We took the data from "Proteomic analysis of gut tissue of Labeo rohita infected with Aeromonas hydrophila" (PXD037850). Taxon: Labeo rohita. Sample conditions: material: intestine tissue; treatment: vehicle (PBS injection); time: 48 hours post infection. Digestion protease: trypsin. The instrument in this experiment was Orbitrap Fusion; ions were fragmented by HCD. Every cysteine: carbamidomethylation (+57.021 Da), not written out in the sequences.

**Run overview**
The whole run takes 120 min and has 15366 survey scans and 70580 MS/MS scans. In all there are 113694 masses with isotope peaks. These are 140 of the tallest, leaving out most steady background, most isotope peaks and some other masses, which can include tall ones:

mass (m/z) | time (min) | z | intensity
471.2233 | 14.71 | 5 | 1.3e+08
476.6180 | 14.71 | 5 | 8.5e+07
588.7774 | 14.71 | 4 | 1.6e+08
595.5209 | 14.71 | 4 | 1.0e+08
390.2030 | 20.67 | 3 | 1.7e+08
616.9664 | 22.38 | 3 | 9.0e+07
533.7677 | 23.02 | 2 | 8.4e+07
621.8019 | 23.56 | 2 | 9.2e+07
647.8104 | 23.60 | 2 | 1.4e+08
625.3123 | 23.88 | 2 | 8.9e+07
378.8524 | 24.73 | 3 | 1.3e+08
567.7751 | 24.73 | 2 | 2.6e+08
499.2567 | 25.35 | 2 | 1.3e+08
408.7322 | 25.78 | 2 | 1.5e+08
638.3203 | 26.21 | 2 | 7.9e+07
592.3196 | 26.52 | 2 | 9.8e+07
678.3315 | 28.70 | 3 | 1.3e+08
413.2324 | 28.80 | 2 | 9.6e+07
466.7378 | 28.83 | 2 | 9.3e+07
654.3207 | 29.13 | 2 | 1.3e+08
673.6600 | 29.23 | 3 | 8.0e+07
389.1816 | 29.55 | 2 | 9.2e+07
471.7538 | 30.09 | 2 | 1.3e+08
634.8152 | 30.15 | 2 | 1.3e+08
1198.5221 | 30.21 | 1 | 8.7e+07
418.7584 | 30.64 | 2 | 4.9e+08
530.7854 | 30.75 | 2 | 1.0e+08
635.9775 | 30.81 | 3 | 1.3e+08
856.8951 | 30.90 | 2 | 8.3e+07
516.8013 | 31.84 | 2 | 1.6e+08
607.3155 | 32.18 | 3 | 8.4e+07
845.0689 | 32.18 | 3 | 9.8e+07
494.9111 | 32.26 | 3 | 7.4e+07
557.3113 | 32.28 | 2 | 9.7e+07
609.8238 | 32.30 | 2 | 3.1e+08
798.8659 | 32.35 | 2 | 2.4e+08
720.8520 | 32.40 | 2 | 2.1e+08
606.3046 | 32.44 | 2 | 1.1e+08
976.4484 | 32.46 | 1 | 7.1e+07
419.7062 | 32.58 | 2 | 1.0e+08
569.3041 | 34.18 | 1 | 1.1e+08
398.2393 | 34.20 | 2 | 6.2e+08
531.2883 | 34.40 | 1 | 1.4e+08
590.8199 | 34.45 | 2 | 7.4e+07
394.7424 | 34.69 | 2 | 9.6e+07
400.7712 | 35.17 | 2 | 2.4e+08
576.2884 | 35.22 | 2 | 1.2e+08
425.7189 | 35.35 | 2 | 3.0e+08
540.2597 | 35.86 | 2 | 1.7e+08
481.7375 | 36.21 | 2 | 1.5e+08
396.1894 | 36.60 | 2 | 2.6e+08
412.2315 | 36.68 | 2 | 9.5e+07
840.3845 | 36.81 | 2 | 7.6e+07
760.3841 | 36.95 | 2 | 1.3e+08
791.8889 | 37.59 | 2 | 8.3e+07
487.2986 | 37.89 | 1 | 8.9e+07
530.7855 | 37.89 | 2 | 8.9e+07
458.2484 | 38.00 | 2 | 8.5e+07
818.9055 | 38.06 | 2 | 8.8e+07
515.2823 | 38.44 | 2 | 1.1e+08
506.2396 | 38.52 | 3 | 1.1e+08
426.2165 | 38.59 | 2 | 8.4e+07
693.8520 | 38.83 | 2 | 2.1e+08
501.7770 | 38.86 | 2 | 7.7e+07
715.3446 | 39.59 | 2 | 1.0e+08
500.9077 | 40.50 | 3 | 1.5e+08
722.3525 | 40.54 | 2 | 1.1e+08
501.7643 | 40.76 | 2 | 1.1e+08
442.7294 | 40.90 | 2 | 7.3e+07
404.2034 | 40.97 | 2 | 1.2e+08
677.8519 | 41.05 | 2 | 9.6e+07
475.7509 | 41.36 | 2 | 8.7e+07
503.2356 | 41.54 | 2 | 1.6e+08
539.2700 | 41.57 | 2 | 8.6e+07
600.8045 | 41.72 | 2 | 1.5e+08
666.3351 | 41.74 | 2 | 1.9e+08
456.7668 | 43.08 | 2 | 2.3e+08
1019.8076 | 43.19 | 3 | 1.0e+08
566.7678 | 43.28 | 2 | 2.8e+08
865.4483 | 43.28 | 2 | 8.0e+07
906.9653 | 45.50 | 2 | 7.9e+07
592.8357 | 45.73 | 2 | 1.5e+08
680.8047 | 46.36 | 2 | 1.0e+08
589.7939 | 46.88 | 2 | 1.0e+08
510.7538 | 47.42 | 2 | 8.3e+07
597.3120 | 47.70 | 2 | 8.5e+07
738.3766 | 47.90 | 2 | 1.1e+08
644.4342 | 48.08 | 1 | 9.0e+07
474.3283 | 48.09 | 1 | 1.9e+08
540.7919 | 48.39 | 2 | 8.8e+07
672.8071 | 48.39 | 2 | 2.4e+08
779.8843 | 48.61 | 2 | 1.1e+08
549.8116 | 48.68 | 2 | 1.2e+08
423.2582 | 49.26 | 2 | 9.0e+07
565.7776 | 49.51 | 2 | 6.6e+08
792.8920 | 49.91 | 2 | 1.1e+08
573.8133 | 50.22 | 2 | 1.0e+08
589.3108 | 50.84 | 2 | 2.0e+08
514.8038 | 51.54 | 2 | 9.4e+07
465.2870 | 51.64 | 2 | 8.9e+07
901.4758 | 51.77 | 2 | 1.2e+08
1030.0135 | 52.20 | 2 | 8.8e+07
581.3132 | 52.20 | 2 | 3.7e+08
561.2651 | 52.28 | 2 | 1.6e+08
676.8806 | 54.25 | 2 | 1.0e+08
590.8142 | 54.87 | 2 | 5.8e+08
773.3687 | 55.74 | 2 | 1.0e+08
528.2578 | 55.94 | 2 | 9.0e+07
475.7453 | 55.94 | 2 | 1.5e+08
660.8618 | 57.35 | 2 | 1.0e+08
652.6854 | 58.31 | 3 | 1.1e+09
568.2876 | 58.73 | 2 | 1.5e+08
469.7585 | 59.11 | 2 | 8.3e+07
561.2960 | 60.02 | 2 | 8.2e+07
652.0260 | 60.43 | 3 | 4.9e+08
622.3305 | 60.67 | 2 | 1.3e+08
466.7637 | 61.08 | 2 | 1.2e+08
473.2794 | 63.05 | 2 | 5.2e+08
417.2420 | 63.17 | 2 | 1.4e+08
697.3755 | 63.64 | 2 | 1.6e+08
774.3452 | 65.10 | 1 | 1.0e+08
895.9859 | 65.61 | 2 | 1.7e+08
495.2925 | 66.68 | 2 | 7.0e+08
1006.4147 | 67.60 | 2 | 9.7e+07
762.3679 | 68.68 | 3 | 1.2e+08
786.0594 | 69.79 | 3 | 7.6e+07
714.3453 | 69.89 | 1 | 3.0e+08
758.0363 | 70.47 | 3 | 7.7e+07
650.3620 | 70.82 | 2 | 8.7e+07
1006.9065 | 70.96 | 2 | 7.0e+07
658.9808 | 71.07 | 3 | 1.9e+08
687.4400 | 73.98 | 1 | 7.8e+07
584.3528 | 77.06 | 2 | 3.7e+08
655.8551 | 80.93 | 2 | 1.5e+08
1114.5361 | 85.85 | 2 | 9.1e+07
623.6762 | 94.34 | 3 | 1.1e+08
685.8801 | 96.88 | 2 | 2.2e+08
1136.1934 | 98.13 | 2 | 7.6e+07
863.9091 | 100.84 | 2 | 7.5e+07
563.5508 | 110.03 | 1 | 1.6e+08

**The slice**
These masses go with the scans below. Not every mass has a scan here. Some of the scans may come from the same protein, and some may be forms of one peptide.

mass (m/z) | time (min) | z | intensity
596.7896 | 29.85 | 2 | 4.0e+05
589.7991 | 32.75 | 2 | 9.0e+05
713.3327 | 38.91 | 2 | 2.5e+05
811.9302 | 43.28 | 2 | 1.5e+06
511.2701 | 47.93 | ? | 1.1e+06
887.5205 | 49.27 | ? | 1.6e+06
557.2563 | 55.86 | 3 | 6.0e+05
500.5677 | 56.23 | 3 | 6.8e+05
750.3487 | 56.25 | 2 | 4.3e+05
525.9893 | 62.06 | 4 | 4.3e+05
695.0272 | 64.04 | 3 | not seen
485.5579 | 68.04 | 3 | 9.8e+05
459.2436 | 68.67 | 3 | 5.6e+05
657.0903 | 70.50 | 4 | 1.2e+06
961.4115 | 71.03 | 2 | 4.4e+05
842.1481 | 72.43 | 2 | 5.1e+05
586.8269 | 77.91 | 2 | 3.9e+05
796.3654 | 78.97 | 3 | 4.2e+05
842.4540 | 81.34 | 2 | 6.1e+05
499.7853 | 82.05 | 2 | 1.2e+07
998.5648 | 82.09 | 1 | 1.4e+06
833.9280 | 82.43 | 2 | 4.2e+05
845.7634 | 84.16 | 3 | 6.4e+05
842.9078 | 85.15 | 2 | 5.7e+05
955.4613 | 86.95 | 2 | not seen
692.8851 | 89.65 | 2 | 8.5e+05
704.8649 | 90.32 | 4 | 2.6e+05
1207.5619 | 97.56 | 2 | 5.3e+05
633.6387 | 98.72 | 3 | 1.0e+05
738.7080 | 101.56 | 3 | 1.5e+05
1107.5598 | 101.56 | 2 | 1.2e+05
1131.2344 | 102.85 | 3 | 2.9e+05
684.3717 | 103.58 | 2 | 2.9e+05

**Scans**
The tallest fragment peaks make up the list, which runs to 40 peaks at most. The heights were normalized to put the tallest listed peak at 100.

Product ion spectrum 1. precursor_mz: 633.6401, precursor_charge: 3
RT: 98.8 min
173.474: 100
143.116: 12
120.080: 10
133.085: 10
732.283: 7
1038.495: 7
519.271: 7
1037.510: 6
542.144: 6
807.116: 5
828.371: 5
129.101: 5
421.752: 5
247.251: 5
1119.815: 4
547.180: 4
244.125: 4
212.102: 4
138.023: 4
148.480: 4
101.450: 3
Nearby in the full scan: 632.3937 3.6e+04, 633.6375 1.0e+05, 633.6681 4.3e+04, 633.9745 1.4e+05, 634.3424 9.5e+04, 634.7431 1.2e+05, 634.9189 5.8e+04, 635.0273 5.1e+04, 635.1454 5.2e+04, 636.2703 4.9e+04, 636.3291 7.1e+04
Possible identities: no reliable match

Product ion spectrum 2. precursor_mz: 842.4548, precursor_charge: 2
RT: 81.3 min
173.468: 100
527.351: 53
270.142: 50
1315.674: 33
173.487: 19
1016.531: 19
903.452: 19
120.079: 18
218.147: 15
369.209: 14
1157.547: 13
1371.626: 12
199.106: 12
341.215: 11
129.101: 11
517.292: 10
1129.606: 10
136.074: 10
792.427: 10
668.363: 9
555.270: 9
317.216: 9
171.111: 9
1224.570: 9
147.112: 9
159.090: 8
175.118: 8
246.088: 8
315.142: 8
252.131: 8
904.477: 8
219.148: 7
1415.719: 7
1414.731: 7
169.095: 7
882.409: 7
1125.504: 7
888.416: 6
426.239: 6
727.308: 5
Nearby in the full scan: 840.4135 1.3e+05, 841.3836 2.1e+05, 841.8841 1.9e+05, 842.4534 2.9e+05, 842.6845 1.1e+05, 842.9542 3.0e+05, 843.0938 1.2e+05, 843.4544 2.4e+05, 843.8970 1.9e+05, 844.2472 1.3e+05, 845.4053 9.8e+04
Possible identities:
1) AP(+15.99)AIGELLCTDPLVAK [0.45]
Source protein: Elongator complex protein 6 (H4Q32_017376, A0ABQ8LWM9), if the peptide is right
Fragment annotation: 147.112: y1 +K, 218.147: y2 +A, 317.216: y3 +V, 527.351: y5 +PL, 903.452: y8 +CTD, 1016.531: y9 +L, 1129.606: y10 +L, 1315.674: y12 +GE, 369.209: b4, 426.239: b5 +G, 555.270: b6 +E, 668.363: b7 +L, 1157.547: b11, 129.101: y1-H2O, 341.215: a4

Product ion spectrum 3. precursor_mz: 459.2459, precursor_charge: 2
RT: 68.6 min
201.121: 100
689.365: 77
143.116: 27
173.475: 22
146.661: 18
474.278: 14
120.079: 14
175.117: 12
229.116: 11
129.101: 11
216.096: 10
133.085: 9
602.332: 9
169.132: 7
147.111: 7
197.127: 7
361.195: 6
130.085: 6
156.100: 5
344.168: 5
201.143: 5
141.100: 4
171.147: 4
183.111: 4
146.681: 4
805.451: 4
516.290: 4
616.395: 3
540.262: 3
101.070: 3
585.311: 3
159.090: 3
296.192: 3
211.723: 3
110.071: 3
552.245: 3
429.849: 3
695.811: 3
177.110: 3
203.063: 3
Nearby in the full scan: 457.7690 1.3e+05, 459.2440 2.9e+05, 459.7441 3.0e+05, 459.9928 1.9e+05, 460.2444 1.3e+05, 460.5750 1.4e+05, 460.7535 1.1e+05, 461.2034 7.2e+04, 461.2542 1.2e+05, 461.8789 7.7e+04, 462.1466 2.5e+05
Possible identities:
1) DISQIWR [0.85]
Source protein: Elongator complex protein 6 (H4Q32_017376, A0ABQ8LWM9)
Fragment annotation: 175.117: y1 +R, 361.195: y2 +W, 474.278: y3 +I, 602.332: y4 +Q, 689.365: y5 +S, 229.116: b2 +DI, 344.168: y2-NH3, 585.311: y4-NH3, 540.262: b5-NH3, 201.121: a2, 216.096: internal SQ, 101.070: imm Q, 159.090: imm W

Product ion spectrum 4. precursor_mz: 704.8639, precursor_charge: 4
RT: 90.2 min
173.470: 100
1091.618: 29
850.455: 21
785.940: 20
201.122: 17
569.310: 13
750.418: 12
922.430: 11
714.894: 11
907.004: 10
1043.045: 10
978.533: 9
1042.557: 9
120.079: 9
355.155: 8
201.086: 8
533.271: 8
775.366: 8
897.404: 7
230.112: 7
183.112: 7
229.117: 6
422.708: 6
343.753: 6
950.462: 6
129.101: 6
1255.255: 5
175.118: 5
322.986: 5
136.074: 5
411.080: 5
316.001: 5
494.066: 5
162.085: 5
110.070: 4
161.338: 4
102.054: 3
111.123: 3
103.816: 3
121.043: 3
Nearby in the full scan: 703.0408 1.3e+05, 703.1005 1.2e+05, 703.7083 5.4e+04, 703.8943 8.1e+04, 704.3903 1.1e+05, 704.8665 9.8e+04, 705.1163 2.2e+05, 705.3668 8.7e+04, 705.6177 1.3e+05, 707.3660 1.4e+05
Possible identities:
1) EVSGCTVEAALEAASLHPAQLLGISHR [0.90]
Source protein: N-acetylglucosamine-6-phosphate deacetylase (H4Q32_009709, A0ABQ8MTB3)
Fragment annotation: 175.118: y1 +R, 569.310: y5, 1091.618: y10, 714.894: y13(2+) +SLH, 750.418: y14(2+) +A, 785.940: y15(2+) +A, 850.455: y16(2+) +E, 907.004: y17(2+) +L, 1042.557: y20(2+) +EAA, 229.117: b2 +EV, 355.155: b4-H2O, 102.054: a1, 201.122: a2, 230.112: internal AAS, 110.070: imm H

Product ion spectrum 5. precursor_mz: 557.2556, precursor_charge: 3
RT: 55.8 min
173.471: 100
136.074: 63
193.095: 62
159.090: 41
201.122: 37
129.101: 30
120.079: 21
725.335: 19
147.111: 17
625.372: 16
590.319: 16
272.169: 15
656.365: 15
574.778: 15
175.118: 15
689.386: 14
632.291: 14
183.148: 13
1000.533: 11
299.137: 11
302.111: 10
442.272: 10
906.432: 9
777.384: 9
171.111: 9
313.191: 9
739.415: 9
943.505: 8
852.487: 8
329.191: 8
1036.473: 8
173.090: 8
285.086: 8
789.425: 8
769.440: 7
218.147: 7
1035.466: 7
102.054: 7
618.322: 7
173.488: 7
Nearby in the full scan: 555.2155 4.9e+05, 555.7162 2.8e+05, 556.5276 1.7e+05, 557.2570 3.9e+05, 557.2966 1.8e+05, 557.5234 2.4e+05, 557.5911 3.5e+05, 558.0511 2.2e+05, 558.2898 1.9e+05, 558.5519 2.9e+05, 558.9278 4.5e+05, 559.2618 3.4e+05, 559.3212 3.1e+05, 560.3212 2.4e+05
Possible identities:
1) GYWDLEEGKDCVAK [0.99]
Source protein: NADH dehydrogenase [ubiquinone] 1 alpha subcomplex subunit 11 (ROHU_016542, A0A498NJS7)
Fragment annotation: 147.111: y1 +K, 218.147: y2 +A, 777.384: y7, 906.432: y8 +E, 1035.466: y9 +E, 574.778: y10(2+) +L, 632.291: y11(2+) +D, 725.335: y12(2+) +W, 129.101: y1-H2O, 201.122: y2-NH3, 193.095: a2, 302.111: internal WD, 102.054: imm E, 136.074: imm Y, 159.090: imm W, 1036.473: y9 iso1
Probable second peptide in the scan: LGSSIDVAVPR/2 at m/z 557.32, with 171.111: b2, 175.118: y1, 272.169: y2, 442.272: y4, 656.365: y6, 943.505: y9, 1000.533: y10

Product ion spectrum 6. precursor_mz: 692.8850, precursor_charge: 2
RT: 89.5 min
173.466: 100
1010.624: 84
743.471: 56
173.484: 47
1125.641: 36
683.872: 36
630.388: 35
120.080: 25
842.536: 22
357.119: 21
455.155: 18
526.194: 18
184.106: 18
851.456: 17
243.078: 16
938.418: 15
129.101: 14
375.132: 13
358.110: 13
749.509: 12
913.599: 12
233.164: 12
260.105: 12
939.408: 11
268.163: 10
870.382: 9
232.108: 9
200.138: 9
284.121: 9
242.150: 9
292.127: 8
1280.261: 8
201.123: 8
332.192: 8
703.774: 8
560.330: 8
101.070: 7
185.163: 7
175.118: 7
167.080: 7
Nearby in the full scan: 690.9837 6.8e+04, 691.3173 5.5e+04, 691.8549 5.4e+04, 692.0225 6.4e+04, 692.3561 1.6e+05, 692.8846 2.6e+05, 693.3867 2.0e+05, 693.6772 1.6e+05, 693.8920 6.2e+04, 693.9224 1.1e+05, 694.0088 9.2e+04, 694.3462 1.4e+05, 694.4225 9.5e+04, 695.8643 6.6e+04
Possible identities:
1) QMDPAVIAAIISR [0.99]
Source protein: Lysozyme g (ROHU_011114, A0A498LNU9)
Fragment annotation: 175.118: y1 +R, 630.388: y6, 743.471: y7 +I, 842.536: y8 +V, 1010.624: y10 +PA, 1125.641: y11 +D, 260.105: b2 +QM, 375.132: b3 +D, 243.078: b2-NH3, 357.119: b3-H2O, 358.110: b3-NH3, 455.155: b4-NH3, 526.194: b5-NH3, 101.070: a1, 232.108: a2, 683.872: precursor-H2O(2+), 201.123: internal IS, 268.163: internal PAV, 284.121: internal DPA

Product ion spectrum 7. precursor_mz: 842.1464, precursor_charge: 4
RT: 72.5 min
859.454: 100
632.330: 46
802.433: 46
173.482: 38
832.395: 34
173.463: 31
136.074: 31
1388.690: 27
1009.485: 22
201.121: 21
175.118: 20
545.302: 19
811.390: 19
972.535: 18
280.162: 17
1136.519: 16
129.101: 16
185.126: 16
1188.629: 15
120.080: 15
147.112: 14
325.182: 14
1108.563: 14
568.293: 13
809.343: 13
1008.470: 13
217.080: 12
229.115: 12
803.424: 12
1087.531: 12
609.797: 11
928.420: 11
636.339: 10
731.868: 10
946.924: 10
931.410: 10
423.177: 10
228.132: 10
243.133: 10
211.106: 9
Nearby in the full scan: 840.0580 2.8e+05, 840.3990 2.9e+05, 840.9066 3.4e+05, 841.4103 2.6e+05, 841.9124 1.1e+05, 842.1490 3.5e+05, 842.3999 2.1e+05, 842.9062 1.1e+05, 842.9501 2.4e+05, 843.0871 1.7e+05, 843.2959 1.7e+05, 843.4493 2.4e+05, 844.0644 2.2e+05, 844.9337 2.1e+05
Possible identities: unidentified

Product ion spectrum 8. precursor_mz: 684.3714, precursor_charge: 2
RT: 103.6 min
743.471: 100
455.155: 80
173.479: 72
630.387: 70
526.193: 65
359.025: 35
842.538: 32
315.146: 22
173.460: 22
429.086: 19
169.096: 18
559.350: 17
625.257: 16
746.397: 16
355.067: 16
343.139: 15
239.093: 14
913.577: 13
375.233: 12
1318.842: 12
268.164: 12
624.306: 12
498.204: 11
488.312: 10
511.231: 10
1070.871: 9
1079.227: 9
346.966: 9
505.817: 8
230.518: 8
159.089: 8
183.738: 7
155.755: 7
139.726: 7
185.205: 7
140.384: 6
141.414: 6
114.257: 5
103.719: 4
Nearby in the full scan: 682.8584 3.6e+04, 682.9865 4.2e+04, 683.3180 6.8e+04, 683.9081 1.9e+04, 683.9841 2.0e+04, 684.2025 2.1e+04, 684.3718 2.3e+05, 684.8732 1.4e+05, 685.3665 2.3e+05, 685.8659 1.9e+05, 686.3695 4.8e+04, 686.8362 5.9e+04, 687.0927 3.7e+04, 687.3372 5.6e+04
Against scan 6, this peptide measures about 17.03 Da lighter. The peaks in common include scan 6's y6, y7 and y8.
Possible identities:
1) (-17.03)-QMDPAVIAAIISR [0.99]
Source protein: Lysozyme g (ROHU_011114, A0A498LNU9)
Fragment annotation: 375.233: y3 +ISR, 488.312: y4 +I, 559.350: y5 +A, 630.387: y6 +A, 743.471: y7 +I, 842.538: y8 +V, 913.577: y9 +A, 505.817: y10(2+) +P, 455.155: b4, 526.193: b5 +A, 625.257: b6 +V, 169.096: internal PA, 268.164: internal PAV

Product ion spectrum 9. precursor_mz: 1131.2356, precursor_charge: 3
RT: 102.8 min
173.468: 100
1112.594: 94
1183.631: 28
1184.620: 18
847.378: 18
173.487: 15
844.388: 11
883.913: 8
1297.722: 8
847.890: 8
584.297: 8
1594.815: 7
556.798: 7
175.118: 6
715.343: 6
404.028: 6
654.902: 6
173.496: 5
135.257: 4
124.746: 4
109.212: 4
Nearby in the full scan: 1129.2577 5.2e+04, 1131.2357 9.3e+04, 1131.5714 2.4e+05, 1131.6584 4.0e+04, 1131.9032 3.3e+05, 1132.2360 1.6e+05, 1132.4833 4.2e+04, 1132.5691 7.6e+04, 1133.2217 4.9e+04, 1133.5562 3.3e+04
Possible identities:
1) AGGVADLMETYGSLDNVAMVTLAPELANSAAAIR [0.60]
Source protein: N-acetylglucosamine-6-phosphate deacetylase (H4Q32_009709, A0ABQ8MTB3), if the peptide is right
Fragment annotation: 175.118: y1 +R, 1112.594: y11, 556.798: y11(2+), 1183.631: y12 +A, 584.297: b7, 715.343: b8 +M, 844.388: b9 +E, 1594.815: y31-H2O(2+)

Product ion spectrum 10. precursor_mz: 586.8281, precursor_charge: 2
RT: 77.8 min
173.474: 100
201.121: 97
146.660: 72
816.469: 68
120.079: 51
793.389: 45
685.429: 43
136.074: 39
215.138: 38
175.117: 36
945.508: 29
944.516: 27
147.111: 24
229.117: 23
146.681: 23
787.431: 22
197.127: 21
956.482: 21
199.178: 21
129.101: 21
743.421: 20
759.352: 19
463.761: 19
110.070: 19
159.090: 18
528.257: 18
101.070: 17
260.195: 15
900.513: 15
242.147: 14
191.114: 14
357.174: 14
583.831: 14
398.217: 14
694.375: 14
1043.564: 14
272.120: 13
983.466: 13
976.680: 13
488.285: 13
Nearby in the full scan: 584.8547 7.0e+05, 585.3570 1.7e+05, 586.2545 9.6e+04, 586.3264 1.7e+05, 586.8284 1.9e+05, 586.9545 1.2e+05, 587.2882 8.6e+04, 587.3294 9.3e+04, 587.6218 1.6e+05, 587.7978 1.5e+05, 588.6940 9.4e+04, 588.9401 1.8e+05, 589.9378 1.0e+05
Possible identities: unidentified

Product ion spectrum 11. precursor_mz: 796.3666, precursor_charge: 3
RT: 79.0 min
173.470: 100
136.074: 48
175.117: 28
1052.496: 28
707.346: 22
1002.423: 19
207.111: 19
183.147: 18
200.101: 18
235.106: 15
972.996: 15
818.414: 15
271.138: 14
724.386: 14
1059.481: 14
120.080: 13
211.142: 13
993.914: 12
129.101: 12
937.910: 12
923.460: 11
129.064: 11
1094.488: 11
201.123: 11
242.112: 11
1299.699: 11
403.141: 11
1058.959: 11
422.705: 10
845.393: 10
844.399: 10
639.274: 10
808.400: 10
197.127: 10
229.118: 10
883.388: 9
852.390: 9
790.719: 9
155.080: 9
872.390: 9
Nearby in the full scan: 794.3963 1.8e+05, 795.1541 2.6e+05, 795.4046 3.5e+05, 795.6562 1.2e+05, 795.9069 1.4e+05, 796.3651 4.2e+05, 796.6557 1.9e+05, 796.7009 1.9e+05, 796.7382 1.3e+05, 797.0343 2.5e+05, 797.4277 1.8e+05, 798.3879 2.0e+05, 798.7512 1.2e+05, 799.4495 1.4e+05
Possible identities:
1) AGAALEDGWGDHGNAFGLMQVDR [0.90]
Source protein: Lysozyme g (ROHU_011114, A0A498LNU9)
Fragment annotation: 175.117: y1 +R, 818.414: y7, 937.910: y17(2+), 1002.423: y18(2+) +E, 1058.959: y19(2+) +L, 1094.488: y20(2+) +A, 129.064: b2 +AG, 200.101: b3 +A, 271.138: b4 +A, 993.914: y18-NH3(2+), 120.080: imm F

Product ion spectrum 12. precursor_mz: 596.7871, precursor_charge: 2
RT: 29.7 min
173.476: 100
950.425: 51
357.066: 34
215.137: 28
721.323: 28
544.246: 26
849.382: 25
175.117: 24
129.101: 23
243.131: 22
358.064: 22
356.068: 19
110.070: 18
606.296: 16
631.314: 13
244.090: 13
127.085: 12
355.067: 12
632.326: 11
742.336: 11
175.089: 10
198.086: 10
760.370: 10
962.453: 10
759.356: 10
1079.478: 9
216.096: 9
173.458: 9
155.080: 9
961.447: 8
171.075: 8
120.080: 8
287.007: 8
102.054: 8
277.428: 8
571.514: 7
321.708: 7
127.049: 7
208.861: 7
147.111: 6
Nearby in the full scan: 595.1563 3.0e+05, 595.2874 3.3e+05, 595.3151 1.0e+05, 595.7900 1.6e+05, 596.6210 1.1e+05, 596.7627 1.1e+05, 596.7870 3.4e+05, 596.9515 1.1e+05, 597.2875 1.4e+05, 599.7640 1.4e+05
Possible identities:
1) IETQDTQAMR [0.99]
Source protein: Malic enzyme (ROHU_023519, A0A498MR37)
Fragment annotation: 175.117: y1 +R, 606.296: y5, 721.323: y6 +D, 849.382: y7 +Q, 950.425: y8 +T, 243.131: b2 +IE, 215.137: a2, 102.054: imm E

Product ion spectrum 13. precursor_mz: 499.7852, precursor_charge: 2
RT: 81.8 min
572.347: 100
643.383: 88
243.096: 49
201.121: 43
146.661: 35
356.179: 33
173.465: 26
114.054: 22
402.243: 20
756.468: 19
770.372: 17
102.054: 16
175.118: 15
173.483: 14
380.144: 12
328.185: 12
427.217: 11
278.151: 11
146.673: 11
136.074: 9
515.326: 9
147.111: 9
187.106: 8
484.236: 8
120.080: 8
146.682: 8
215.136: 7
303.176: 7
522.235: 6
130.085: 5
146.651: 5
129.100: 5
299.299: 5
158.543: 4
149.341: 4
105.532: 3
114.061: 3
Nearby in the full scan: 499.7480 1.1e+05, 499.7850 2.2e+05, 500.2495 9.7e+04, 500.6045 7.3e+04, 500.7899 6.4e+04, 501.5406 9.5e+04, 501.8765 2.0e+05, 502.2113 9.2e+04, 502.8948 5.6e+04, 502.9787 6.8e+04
Possible identities:
1) (+42.01)-EALAIQGVR [0.98]
Source protein: Uncharacterized protein (ROHU_019615, A0A498N502)
Fragment annotation: 175.118: y1 +R, 572.347: y5, 643.383: y6 +A, 756.468: y7 +L, 243.096: b2 +(+42.01)-EA, 356.179: b3 +L, 427.217: b4 +A, 328.185: a3, 102.054: imm E

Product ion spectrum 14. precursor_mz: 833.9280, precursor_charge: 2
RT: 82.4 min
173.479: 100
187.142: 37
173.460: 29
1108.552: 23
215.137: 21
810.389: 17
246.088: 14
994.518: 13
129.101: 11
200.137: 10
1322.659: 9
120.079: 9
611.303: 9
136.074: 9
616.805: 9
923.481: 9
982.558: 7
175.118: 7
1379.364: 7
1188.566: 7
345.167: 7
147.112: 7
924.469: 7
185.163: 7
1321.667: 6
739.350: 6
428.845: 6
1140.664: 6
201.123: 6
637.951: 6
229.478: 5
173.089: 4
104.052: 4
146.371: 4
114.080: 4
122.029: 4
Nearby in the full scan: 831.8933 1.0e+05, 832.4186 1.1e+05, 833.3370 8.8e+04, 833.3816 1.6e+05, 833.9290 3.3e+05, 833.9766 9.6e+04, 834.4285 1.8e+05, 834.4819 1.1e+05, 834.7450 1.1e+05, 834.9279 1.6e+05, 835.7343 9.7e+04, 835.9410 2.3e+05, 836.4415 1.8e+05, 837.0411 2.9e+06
Possible identities:
1) TIMNVNALAQTFESK [0.99]
Source protein: Glutathione S-transferase theta-1 (H4Q32_007195, A0ABQ8MFA9)
Fragment annotation: 147.112: y1 +K, 611.303: y5, 739.350: y6 +Q, 810.389: y7 +A, 923.481: y8 +L, 994.518: y9 +A, 1108.552: y10 +N, 1321.667: y12 +NV, 215.137: b2 +TI, 129.101: y1-H2O, 187.142: a2, 104.052: imm M, 120.079: imm F, 1322.659: y12 iso1

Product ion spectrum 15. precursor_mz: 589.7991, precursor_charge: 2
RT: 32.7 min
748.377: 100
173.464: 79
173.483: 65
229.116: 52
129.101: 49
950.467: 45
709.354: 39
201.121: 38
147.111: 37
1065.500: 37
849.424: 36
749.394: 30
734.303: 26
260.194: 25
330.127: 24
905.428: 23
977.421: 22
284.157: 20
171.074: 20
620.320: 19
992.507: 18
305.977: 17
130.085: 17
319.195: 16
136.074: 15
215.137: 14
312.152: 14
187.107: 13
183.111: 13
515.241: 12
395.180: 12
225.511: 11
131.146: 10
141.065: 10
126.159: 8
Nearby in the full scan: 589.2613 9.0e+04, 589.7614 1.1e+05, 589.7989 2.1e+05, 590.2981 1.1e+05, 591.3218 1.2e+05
Possible identities:
1) IDTTGASDVTAK [0.99]
Source protein: a variant or close relative of Lysozyme g (ROHU_011114, A0A498LNU9)
Fragment annotation: 147.111: y1 +K, 319.195: y3 +TA, 620.320: y6 +SDV, 748.377: y8 +GA, 849.424: y9 +T, 950.467: y10 +T, 1065.500: y11 +D, 229.116: b2 +ID, 129.101: y1-H2O, 130.085: y1-NH3, 312.152: b3-H2O, 201.121: a2

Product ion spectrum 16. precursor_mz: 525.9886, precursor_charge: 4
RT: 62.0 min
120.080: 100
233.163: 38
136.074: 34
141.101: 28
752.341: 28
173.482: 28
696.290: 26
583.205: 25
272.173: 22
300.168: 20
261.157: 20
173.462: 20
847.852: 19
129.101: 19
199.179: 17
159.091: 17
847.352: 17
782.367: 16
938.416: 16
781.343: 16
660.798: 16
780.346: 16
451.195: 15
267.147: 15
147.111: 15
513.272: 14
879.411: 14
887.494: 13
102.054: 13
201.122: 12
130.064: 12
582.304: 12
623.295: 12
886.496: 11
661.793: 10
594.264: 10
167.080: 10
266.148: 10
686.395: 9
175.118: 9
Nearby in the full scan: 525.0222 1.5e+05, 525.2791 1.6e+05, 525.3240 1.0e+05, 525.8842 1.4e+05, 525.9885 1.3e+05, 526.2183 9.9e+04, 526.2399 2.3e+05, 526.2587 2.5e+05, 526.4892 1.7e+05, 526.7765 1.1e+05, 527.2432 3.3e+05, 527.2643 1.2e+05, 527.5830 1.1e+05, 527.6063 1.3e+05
Possible identities:
1) LFFDEEGFADHKVDCGSK [0.90]
Source protein: N-acetylglucosamine-6-phosphate deacetylase (H4Q32_009709, A0ABQ8MTB3)
Fragment annotation: 147.111: y1 +K, 451.195: y4 +CGS, 660.798: y12(2+), 847.352: y15(2+) +DEE, 261.157: b2 +LF, 129.101: y1-H2O, 233.163: a2, 102.054: imm E, 120.080: imm F, 847.852: y15(2+) iso1

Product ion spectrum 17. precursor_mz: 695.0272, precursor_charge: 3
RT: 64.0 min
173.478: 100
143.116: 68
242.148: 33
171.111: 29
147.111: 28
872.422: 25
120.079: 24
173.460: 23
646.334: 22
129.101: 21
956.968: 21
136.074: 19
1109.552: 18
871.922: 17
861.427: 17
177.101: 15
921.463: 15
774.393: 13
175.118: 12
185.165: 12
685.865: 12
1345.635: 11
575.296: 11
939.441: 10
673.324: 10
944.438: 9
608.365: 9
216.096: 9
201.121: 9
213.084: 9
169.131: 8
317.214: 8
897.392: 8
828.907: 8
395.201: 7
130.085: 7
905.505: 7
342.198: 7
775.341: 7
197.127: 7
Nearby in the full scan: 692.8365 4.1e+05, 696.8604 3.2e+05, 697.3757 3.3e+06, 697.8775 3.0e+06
Possible identities:
1) GIAVSLGHSTADLSQAEEAVK [0.99]
Source protein: N-acetylglucosamine-6-phosphate deacetylase (H4Q32_009709, A0ABQ8MTB3)
Fragment annotation: 147.111: y1 +K, 317.214: y3 +AV, 575.296: y5 +EE, 646.334: y6 +A, 774.393: y7 +Q, 861.427: y8 +S, 871.922: y17(2+), 921.463: y18(2+) +V, 956.968: y19(2+) +A, 171.111: b2 +GI, 242.148: b3 +A, 1109.552: b12, 129.101: y1-H2O, 130.085: y1-NH3, 143.116: a2, 201.121: internal SL, 216.096: internal SQ, 395.201: internal SLGH, 872.422: y17(2+) iso1

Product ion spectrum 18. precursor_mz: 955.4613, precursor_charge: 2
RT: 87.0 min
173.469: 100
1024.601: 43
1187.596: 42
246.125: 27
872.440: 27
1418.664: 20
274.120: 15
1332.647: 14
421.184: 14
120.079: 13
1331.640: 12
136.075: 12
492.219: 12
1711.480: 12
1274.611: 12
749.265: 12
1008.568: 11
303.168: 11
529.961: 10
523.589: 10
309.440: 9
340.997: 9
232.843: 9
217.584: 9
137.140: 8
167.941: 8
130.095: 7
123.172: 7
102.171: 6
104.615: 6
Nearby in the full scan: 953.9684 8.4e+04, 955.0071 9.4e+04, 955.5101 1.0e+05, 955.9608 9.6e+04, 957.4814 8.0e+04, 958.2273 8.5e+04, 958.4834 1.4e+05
Possible identities:
1) CLFASGSPFAPVSLEDGR [0.90]
Source protein: Malic enzyme (ROHU_023519, A0A498MR37)
Fragment annotation: 872.440: y8, 1187.596: y11 +PFA, 1274.611: y12 +S, 1331.640: y13 +G, 1418.664: y14 +S, 274.120: b2 +CL, 421.184: b3 +F, 492.219: b4 +A, 246.125: a2, 120.079: imm F, 1332.647: y13 iso1

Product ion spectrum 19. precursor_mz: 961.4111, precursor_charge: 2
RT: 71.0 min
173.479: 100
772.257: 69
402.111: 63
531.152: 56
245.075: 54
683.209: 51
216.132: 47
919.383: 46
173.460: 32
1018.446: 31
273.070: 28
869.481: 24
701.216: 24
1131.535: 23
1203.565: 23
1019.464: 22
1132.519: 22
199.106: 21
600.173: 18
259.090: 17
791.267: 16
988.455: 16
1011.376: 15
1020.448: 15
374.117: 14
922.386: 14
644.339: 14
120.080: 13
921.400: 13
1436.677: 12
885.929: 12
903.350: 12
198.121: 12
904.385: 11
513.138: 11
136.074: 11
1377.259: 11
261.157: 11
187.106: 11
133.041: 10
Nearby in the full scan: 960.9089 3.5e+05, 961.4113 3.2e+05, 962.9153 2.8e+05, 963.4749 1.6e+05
Possible identities: no confident match

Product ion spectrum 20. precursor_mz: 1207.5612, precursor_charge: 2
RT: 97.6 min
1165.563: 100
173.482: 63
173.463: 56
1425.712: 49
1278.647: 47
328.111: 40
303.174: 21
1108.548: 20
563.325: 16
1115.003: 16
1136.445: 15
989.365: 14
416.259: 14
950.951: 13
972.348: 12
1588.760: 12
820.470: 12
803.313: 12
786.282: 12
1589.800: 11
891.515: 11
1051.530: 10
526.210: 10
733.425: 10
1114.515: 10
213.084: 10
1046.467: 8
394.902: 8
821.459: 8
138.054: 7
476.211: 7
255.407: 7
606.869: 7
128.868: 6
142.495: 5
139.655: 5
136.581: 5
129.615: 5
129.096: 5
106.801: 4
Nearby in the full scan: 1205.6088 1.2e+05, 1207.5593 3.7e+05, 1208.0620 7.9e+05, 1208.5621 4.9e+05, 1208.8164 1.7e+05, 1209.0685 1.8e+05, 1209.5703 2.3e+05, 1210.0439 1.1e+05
Possible identities:
1) DAPDDPTNYFIGGCASGIFLGAR [0.99]
Source protein: NADH dehydrogenase [ubiquinone] 1 alpha subcomplex subunit 11 (ROHU_016542, A0A498NJS7)
Fragment annotation: 303.174: y3 +GAR, 416.259: y4 +L, 563.325: y5 +F, 733.425: y7 +GI, 820.470: y8 +S, 891.515: y9 +A, 1051.530: y10 +C, 1108.548: y11 +G, 1165.563: y12 +G, 1278.647: y13 +I, 1425.712: y14 +F, 1588.760: y15 +Y, 950.951: y18(2+) +PTN, 1114.515: y21(2+) +PDD, 989.365: b9, 1136.445: b10 +F, 972.348: b9-NH3, 213.084: internal PD, 328.111: internal PDD, 476.211: internal PTNY, 526.210: internal PDDPT

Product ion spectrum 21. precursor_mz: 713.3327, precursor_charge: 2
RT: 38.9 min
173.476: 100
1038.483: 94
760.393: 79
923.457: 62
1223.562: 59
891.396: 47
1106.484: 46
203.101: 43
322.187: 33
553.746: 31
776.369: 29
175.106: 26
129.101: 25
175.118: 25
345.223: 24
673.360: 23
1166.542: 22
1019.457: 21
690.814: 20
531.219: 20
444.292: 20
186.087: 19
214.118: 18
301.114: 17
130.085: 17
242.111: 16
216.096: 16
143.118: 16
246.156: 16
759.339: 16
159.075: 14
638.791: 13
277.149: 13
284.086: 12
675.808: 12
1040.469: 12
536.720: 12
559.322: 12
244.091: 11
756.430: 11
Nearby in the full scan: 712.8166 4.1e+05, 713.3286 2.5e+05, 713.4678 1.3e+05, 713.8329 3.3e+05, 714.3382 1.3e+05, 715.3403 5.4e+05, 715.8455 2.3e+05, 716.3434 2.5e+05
Possible identities:
1) TTGQDYSNDVVAR [0.99]
Source protein: Lysozyme g (ROHU_011114, A0A498LNU9)
Fragment annotation: 175.118: y1 +R, 246.156: y2 +A, 345.223: y3 +V, 444.292: y4 +V, 559.322: y5 +D, 673.360: y6 +N, 760.393: y7 +S, 923.457: y8 +Y, 1038.483: y9 +D, 1166.542: y10 +Q, 1223.562: y11 +G, 203.101: b2 +TT, 242.111: b3-H2O, 175.106: a2, 159.075: internal TG, 186.087: internal GQ, 216.096: internal QD-CO, 244.091: internal QD, 301.114: internal GQD

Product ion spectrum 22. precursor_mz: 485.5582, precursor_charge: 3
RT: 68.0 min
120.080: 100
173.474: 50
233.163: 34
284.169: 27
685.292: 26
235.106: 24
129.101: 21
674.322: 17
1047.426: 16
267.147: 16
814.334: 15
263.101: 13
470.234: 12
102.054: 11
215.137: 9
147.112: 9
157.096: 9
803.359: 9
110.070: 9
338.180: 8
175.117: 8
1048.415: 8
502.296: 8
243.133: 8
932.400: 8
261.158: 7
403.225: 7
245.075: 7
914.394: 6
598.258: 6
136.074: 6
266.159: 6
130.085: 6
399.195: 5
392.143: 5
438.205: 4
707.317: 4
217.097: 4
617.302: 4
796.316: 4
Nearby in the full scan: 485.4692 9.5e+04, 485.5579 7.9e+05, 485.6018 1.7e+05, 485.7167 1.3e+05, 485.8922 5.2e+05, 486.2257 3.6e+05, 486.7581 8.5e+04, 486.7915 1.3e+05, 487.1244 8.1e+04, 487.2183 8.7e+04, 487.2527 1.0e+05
Possible identities:
1) LFFDEEGFADHK [0.99]
Source protein: N-acetylglucosamine-6-phosphate deacetylase (H4Q32_009709, A0ABQ8MTB3)
Fragment annotation: 147.112: y1 +K, 284.169: y2 +H, 399.195: y3 +D, 470.234: y4 +A, 617.302: y5 +F, 674.322: y6 +G, 803.359: y7 +E, 932.400: y8 +E, 1047.426: y9 +D, 261.158: b2 +LF, 129.101: y1-H2O, 130.085: y1-NH3, 266.159: y2-H2O, 267.147: y2-NH3, 914.394: y8-H2O, 233.163: a2, 235.106: internal FD-CO, 245.075: internal DE, 263.101: internal FD, 392.143: internal FDE, 102.054: imm E, 110.070: imm H, 120.080: imm F

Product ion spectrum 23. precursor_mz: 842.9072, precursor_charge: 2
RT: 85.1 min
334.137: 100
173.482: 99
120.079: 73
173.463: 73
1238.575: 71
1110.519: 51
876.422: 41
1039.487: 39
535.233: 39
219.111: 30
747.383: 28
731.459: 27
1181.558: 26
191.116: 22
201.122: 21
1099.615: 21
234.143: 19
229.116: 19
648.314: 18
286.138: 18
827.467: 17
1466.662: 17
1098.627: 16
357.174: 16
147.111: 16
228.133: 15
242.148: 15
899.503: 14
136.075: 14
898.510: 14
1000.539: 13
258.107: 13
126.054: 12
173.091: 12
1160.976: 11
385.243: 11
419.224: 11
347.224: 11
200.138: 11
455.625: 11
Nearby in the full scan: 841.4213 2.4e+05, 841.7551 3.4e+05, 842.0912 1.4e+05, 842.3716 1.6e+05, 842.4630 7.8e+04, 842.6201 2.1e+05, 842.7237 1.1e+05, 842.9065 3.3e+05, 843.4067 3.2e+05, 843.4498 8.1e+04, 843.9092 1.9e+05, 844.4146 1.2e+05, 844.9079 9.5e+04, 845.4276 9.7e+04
Possible identities:
1) FADLGAAYEVLSDEGK [0.99]
Source protein: DnaJ homolog subfamily B member 11 (ROHU_018676, A0A498NEV1)
Fragment annotation: 147.111: y1 +K, 535.233: y5, 648.314: y6 +L, 747.383: y7 +V, 876.422: y8 +E, 1039.487: y9 +Y, 1110.519: y10 +A, 1181.558: y11 +A, 1238.575: y12 +G, 219.111: b2 +FA, 334.137: b3 +D, 191.116: a2, 201.122: internal LS, 229.116: internal DL, 242.148: internal LGA, 286.138: internal DLG, 357.174: internal ADLG, 120.079: imm F, 136.075: imm Y

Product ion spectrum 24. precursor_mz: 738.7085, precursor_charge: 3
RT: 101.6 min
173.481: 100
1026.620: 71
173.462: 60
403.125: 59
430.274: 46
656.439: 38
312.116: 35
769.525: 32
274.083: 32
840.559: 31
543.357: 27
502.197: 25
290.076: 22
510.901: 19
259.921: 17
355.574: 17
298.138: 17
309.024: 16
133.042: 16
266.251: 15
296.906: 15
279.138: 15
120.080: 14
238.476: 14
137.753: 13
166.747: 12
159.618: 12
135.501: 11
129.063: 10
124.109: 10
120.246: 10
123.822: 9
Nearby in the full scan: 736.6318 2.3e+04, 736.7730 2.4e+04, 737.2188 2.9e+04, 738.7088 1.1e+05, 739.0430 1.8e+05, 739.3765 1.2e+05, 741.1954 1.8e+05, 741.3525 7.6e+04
Possible identities:
1) (+42.01)-ACEVSQDDQIGEALLIGVVR [0.90]
Source protein: Apoptosis regulator BAX-like protein (ROHU_016659, A0A498NIW0)
Fragment annotation: 430.274: y4, 543.357: y5 +I, 656.439: y6 +L, 769.525: y7 +L, 840.559: y8 +A, 1026.620: y10 +GE, 274.083: b2 +(+42.01)-AC, 403.125: b3 +E, 502.197: b4 +V, 290.076: internal CE, 133.042: imm C(cam)

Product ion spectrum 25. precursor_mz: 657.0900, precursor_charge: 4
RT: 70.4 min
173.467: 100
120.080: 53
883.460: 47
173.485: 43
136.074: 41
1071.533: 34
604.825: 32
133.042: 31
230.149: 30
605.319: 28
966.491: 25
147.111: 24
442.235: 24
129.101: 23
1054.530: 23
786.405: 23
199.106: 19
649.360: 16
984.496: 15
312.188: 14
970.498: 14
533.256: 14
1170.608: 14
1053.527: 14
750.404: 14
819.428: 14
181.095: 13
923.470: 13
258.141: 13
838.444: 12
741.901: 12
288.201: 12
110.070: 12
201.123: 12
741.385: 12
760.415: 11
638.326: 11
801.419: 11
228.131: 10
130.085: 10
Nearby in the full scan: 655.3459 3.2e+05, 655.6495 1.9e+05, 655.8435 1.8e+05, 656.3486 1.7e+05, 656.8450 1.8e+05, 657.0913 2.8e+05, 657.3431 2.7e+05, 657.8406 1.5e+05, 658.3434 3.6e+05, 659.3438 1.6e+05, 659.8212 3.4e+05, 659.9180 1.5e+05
Possible identities:
1) ILEHGVTSFCPTLVTSPPEIYHK [0.90]
Source protein: N-acetylglucosamine-6-phosphate deacetylase (H4Q32_009709, A0ABQ8MTB3)
Fragment annotation: 147.111: y1 +K, 786.405: y6, 883.460: y7 +P, 442.235: y7(2+), 970.498: y8 +S, 1071.533: y9 +T, 1170.608: y10 +V, 741.385: y13(2+) +PTL, 649.360: b6, 750.404: b7 +T, 984.496: b9 +SF, 129.101: y1-H2O, 130.085: y1-NH3, 1053.527: y9-H2O, 1054.530: y9-NH3, 819.428: b8-H2O, 966.491: b9-H2O, 181.095: internal PT-H2O, 199.106: internal PT, 201.123: internal VT, 258.141: internal GVT, 312.188: internal PTL, 110.070: imm H, 120.080: imm F, 133.042: imm C(cam), 136.074: imm Y

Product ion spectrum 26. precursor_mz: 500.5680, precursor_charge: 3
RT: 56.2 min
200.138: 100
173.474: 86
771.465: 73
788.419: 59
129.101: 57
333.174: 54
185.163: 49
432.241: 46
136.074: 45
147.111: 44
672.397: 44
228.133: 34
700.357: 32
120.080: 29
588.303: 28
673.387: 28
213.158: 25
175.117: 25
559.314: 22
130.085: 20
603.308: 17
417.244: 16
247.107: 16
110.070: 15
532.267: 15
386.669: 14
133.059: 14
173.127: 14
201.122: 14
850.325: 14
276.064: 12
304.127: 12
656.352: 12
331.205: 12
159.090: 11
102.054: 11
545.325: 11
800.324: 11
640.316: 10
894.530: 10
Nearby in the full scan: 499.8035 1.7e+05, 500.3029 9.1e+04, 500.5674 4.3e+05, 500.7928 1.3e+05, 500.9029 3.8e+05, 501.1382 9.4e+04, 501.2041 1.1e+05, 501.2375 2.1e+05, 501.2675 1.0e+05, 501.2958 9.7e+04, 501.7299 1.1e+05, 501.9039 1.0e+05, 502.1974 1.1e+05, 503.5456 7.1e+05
Possible identities:
1) TPDHWYPADLER [0.90]
Source protein: Glutathione S-transferase theta-1 (H4Q32_007195, A0ABQ8MFA9)
Fragment annotation: 175.117: y1 +R, 417.244: y3 +LE, 532.267: y4 +D, 603.308: y5 +A, 700.357: y6 +P, 800.324: b6, 102.054: imm E, 110.070: imm H, 136.074: imm Y, 159.090: imm W
Probable second peptide in the scan: NIVLVEGVR/2 at m/z 499.80, with 228.133: b2, 331.205: y3, 559.314: y5, 672.397: y6, 771.465: y7

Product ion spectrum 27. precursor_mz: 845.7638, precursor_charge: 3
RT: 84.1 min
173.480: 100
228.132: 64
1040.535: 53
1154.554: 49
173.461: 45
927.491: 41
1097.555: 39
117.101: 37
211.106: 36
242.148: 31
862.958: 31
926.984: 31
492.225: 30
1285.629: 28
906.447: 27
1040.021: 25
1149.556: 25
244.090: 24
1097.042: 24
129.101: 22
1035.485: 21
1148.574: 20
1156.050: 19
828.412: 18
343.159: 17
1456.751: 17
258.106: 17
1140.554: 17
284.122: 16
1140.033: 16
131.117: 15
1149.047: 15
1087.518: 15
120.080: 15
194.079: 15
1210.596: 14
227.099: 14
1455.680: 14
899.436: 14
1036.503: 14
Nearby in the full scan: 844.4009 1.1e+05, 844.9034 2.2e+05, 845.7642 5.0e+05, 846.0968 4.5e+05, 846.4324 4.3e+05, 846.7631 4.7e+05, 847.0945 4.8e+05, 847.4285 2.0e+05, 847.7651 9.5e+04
Possible identities:
1) VQDGGPEGAGVLGIHLEGPFISEEK [0.90]
Source protein: N-acetylglucosamine-6-phosphate deacetylase (H4Q32_009709, A0ABQ8MTB3)
Fragment annotation: 492.225: y4, 906.447: y8, 1035.485: y9 +E, 1148.574: y10 +L, 1285.629: y11 +H, 862.958: y16(2+), 926.984: y18(2+) +GA, 1040.021: y20(2+) +PE, 1097.042: y22(2+) +GG, 1154.554: y23(2+) +D, 228.132: b2 +VQ, 343.159: b3 +D, 129.101: y1-H2O, 211.106: b2-NH3, 258.106: internal EGA, 284.122: internal GPE, 120.080: imm F, 927.491: y18(2+) iso1

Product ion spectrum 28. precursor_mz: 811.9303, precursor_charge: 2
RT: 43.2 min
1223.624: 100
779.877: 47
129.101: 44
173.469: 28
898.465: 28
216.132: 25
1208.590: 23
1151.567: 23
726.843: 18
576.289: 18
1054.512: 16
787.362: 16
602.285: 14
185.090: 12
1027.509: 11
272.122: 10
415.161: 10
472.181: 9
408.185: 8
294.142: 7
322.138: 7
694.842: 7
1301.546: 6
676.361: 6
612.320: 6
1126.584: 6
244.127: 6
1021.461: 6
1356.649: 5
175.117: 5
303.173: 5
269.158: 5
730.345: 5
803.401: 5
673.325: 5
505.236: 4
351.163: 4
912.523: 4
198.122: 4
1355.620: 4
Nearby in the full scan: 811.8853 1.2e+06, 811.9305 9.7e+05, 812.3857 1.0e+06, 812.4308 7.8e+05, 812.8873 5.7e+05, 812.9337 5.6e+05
Possible identities:
1) SPSKPEYPYRKSAL [0.60]
Source protein: BTB POZ domain-containing 7-like isoform X1 (ROHU_020613, A0A498NC72), if the peptide is right
Fragment annotation: 1126.584: y9, 1223.624: y10 +P, 612.320: y10(2+), 676.361: y11(2+) +K, 185.090: b2 +SP, 272.122: b3 +S, 244.127: a3, 803.401: precursor-NH3(2+)

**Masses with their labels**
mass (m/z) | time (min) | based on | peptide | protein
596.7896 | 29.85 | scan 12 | IETQDTQAMR | Malic enzyme (A0A498MR37)
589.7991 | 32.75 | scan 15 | IDTTGASDVTAK | a variant or close relative of Lysozyme g (A0A498LNU9)
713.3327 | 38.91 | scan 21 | TTGQDYSNDVVAR | Lysozyme g (A0A498LNU9)
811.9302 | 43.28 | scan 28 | SPSKPEYPYRKSAL (uncertain) | BTB POZ domain-containing 7-like isoform X1 (A0A498NC72), if the peptide is right
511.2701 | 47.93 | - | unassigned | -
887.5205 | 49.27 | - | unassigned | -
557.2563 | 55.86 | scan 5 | GYWDLEEGKDCVAK | NADH dehydrogenase [ubiquinone] 1 alpha subcomplex subunit 11 (A0A498NJS7)
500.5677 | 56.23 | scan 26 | TPDHWYPADLER | Glutathione S-transferase theta-1 (A0ABQ8MFA9)
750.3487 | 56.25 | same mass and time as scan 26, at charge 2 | TPDHWYPADLER | Glutathione S-transferase theta-1 (A0ABQ8MFA9)
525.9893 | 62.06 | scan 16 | LFFDEEGFADHKVDCGSK | N-acetylglucosamine-6-phosphate deacetylase (A0ABQ8MTB3)
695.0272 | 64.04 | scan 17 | GIAVSLGHSTADLSQAEEAVK | N-acetylglucosamine-6-phosphate deacetylase (A0ABQ8MTB3)
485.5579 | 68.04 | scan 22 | LFFDEEGFADHK | N-acetylglucosamine-6-phosphate deacetylase (A0ABQ8MTB3)
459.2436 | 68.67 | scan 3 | DISQIWR | Elongator complex protein 6 (A0ABQ8LWM9)
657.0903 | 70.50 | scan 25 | ILEHGVTSFCPTLVTSPPEIYHK | N-acetylglucosamine-6-phosphate deacetylase (A0ABQ8MTB3)
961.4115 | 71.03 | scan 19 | unassigned | -
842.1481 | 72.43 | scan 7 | unassigned | -
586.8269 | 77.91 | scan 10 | unassigned | -
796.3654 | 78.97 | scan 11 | AGAALEDGWGDHGNAFGLMQVDR | Lysozyme g (A0A498LNU9)
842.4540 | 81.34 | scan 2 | AP(+15.99)AIGELLCTDPLVAK (only a guess) | Elongator complex protein 6 (A0ABQ8LWM9), if the peptide is right
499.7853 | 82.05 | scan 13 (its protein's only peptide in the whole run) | (+42.01)-EALAIQGVR | Uncharacterized protein (A0A498N502) (rests on one peptide)
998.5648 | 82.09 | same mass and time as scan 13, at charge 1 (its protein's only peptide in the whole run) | (+42.01)-EALAIQGVR | Uncharacterized protein (A0A498N502) (rests on one peptide)
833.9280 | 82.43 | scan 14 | TIMNVNALAQTFESK | Glutathione S-transferase theta-1 (A0ABQ8MFA9)
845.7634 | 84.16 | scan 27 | VQDGGPEGAGVLGIHLEGPFISEEK | N-acetylglucosamine-6-phosphate deacetylase (A0ABQ8MTB3)
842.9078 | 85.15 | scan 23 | FADLGAAYEVLSDEGK | DnaJ homolog subfamily B member 11 (A0A498NEV1)
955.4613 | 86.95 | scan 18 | CLFASGSPFAPVSLEDGR | Malic enzyme (A0A498MR37)
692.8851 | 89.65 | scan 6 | QMDPAVIAAIISR | Lysozyme g (A0A498LNU9)
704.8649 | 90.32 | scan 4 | EVSGCTVEAALEAASLHPAQLLGISHR | N-acetylglucosamine-6-phosphate deacetylase (A0ABQ8MTB3)
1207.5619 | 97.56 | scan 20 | DAPDDPTNYFIGGCASGIFLGAR | NADH dehydrogenase [ubiquinone] 1 alpha subcomplex subunit 11 (A0A498NJS7)
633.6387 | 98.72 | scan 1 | unassigned | -
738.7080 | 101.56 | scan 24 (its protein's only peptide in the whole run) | (+42.01)-ACEVSQDDQIGEALLIGVVR | Apoptosis regulator BAX-like protein (A0A498NIW0) (rests on one peptide)
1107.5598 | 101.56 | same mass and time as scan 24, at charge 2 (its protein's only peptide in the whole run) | (+42.01)-ACEVSQDDQIGEALLIGVVR | Apoptosis regulator BAX-like protein (A0A498NIW0) (rests on one peptide)
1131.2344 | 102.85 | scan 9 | AGGVADLMETYGSLDNVAMVTLAPELANSAAAIR (uncertain) | N-acetylglucosamine-6-phosphate deacetylase (A0ABQ8MTB3), if the peptide is right
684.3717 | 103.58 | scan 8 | (-17.03)-QMDPAVIAAIISR | Lysozyme g (A0A498LNU9)

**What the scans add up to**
- Scans 4, 16, 17, 22, 25 and 27: 6 peptides of N-acetylglucosamine-6-phosphate deacetylase (H4Q32_009709, A0ABQ8MTB3). These scans cover residues 104-121, 158-180, 187-211, 264-284 and 404-430 of its 464 residues. Scan 9 may belong here too.
- Scans 5 and 20: 2 peptides of NADH dehydrogenase [ubiquinone] 1 alpha subcomplex subunit 11 (ROHU_016542, A0A498NJS7). These scans cover residues 2-15 and 76-98 of its 135 residues.
- Scans 6, 8, 11, 15 and 21: 4 peptides of Lysozyme g (ROHU_011114, A0A498LNU9) or of its close relatives.
- Scans 12 and 18: 2 peptides of Malic enzyme (ROHU_023519, A0A498MR37). These scans cover residues 292-301 and 674-691 of its 815 residues.
- Scans 14 and 26: 2 peptides of Glutathione S-transferase theta-1 (H4Q32_007195, A0ABQ8MFA9). These scans cover residues 80-91 and 208-222 of its 1521 residues.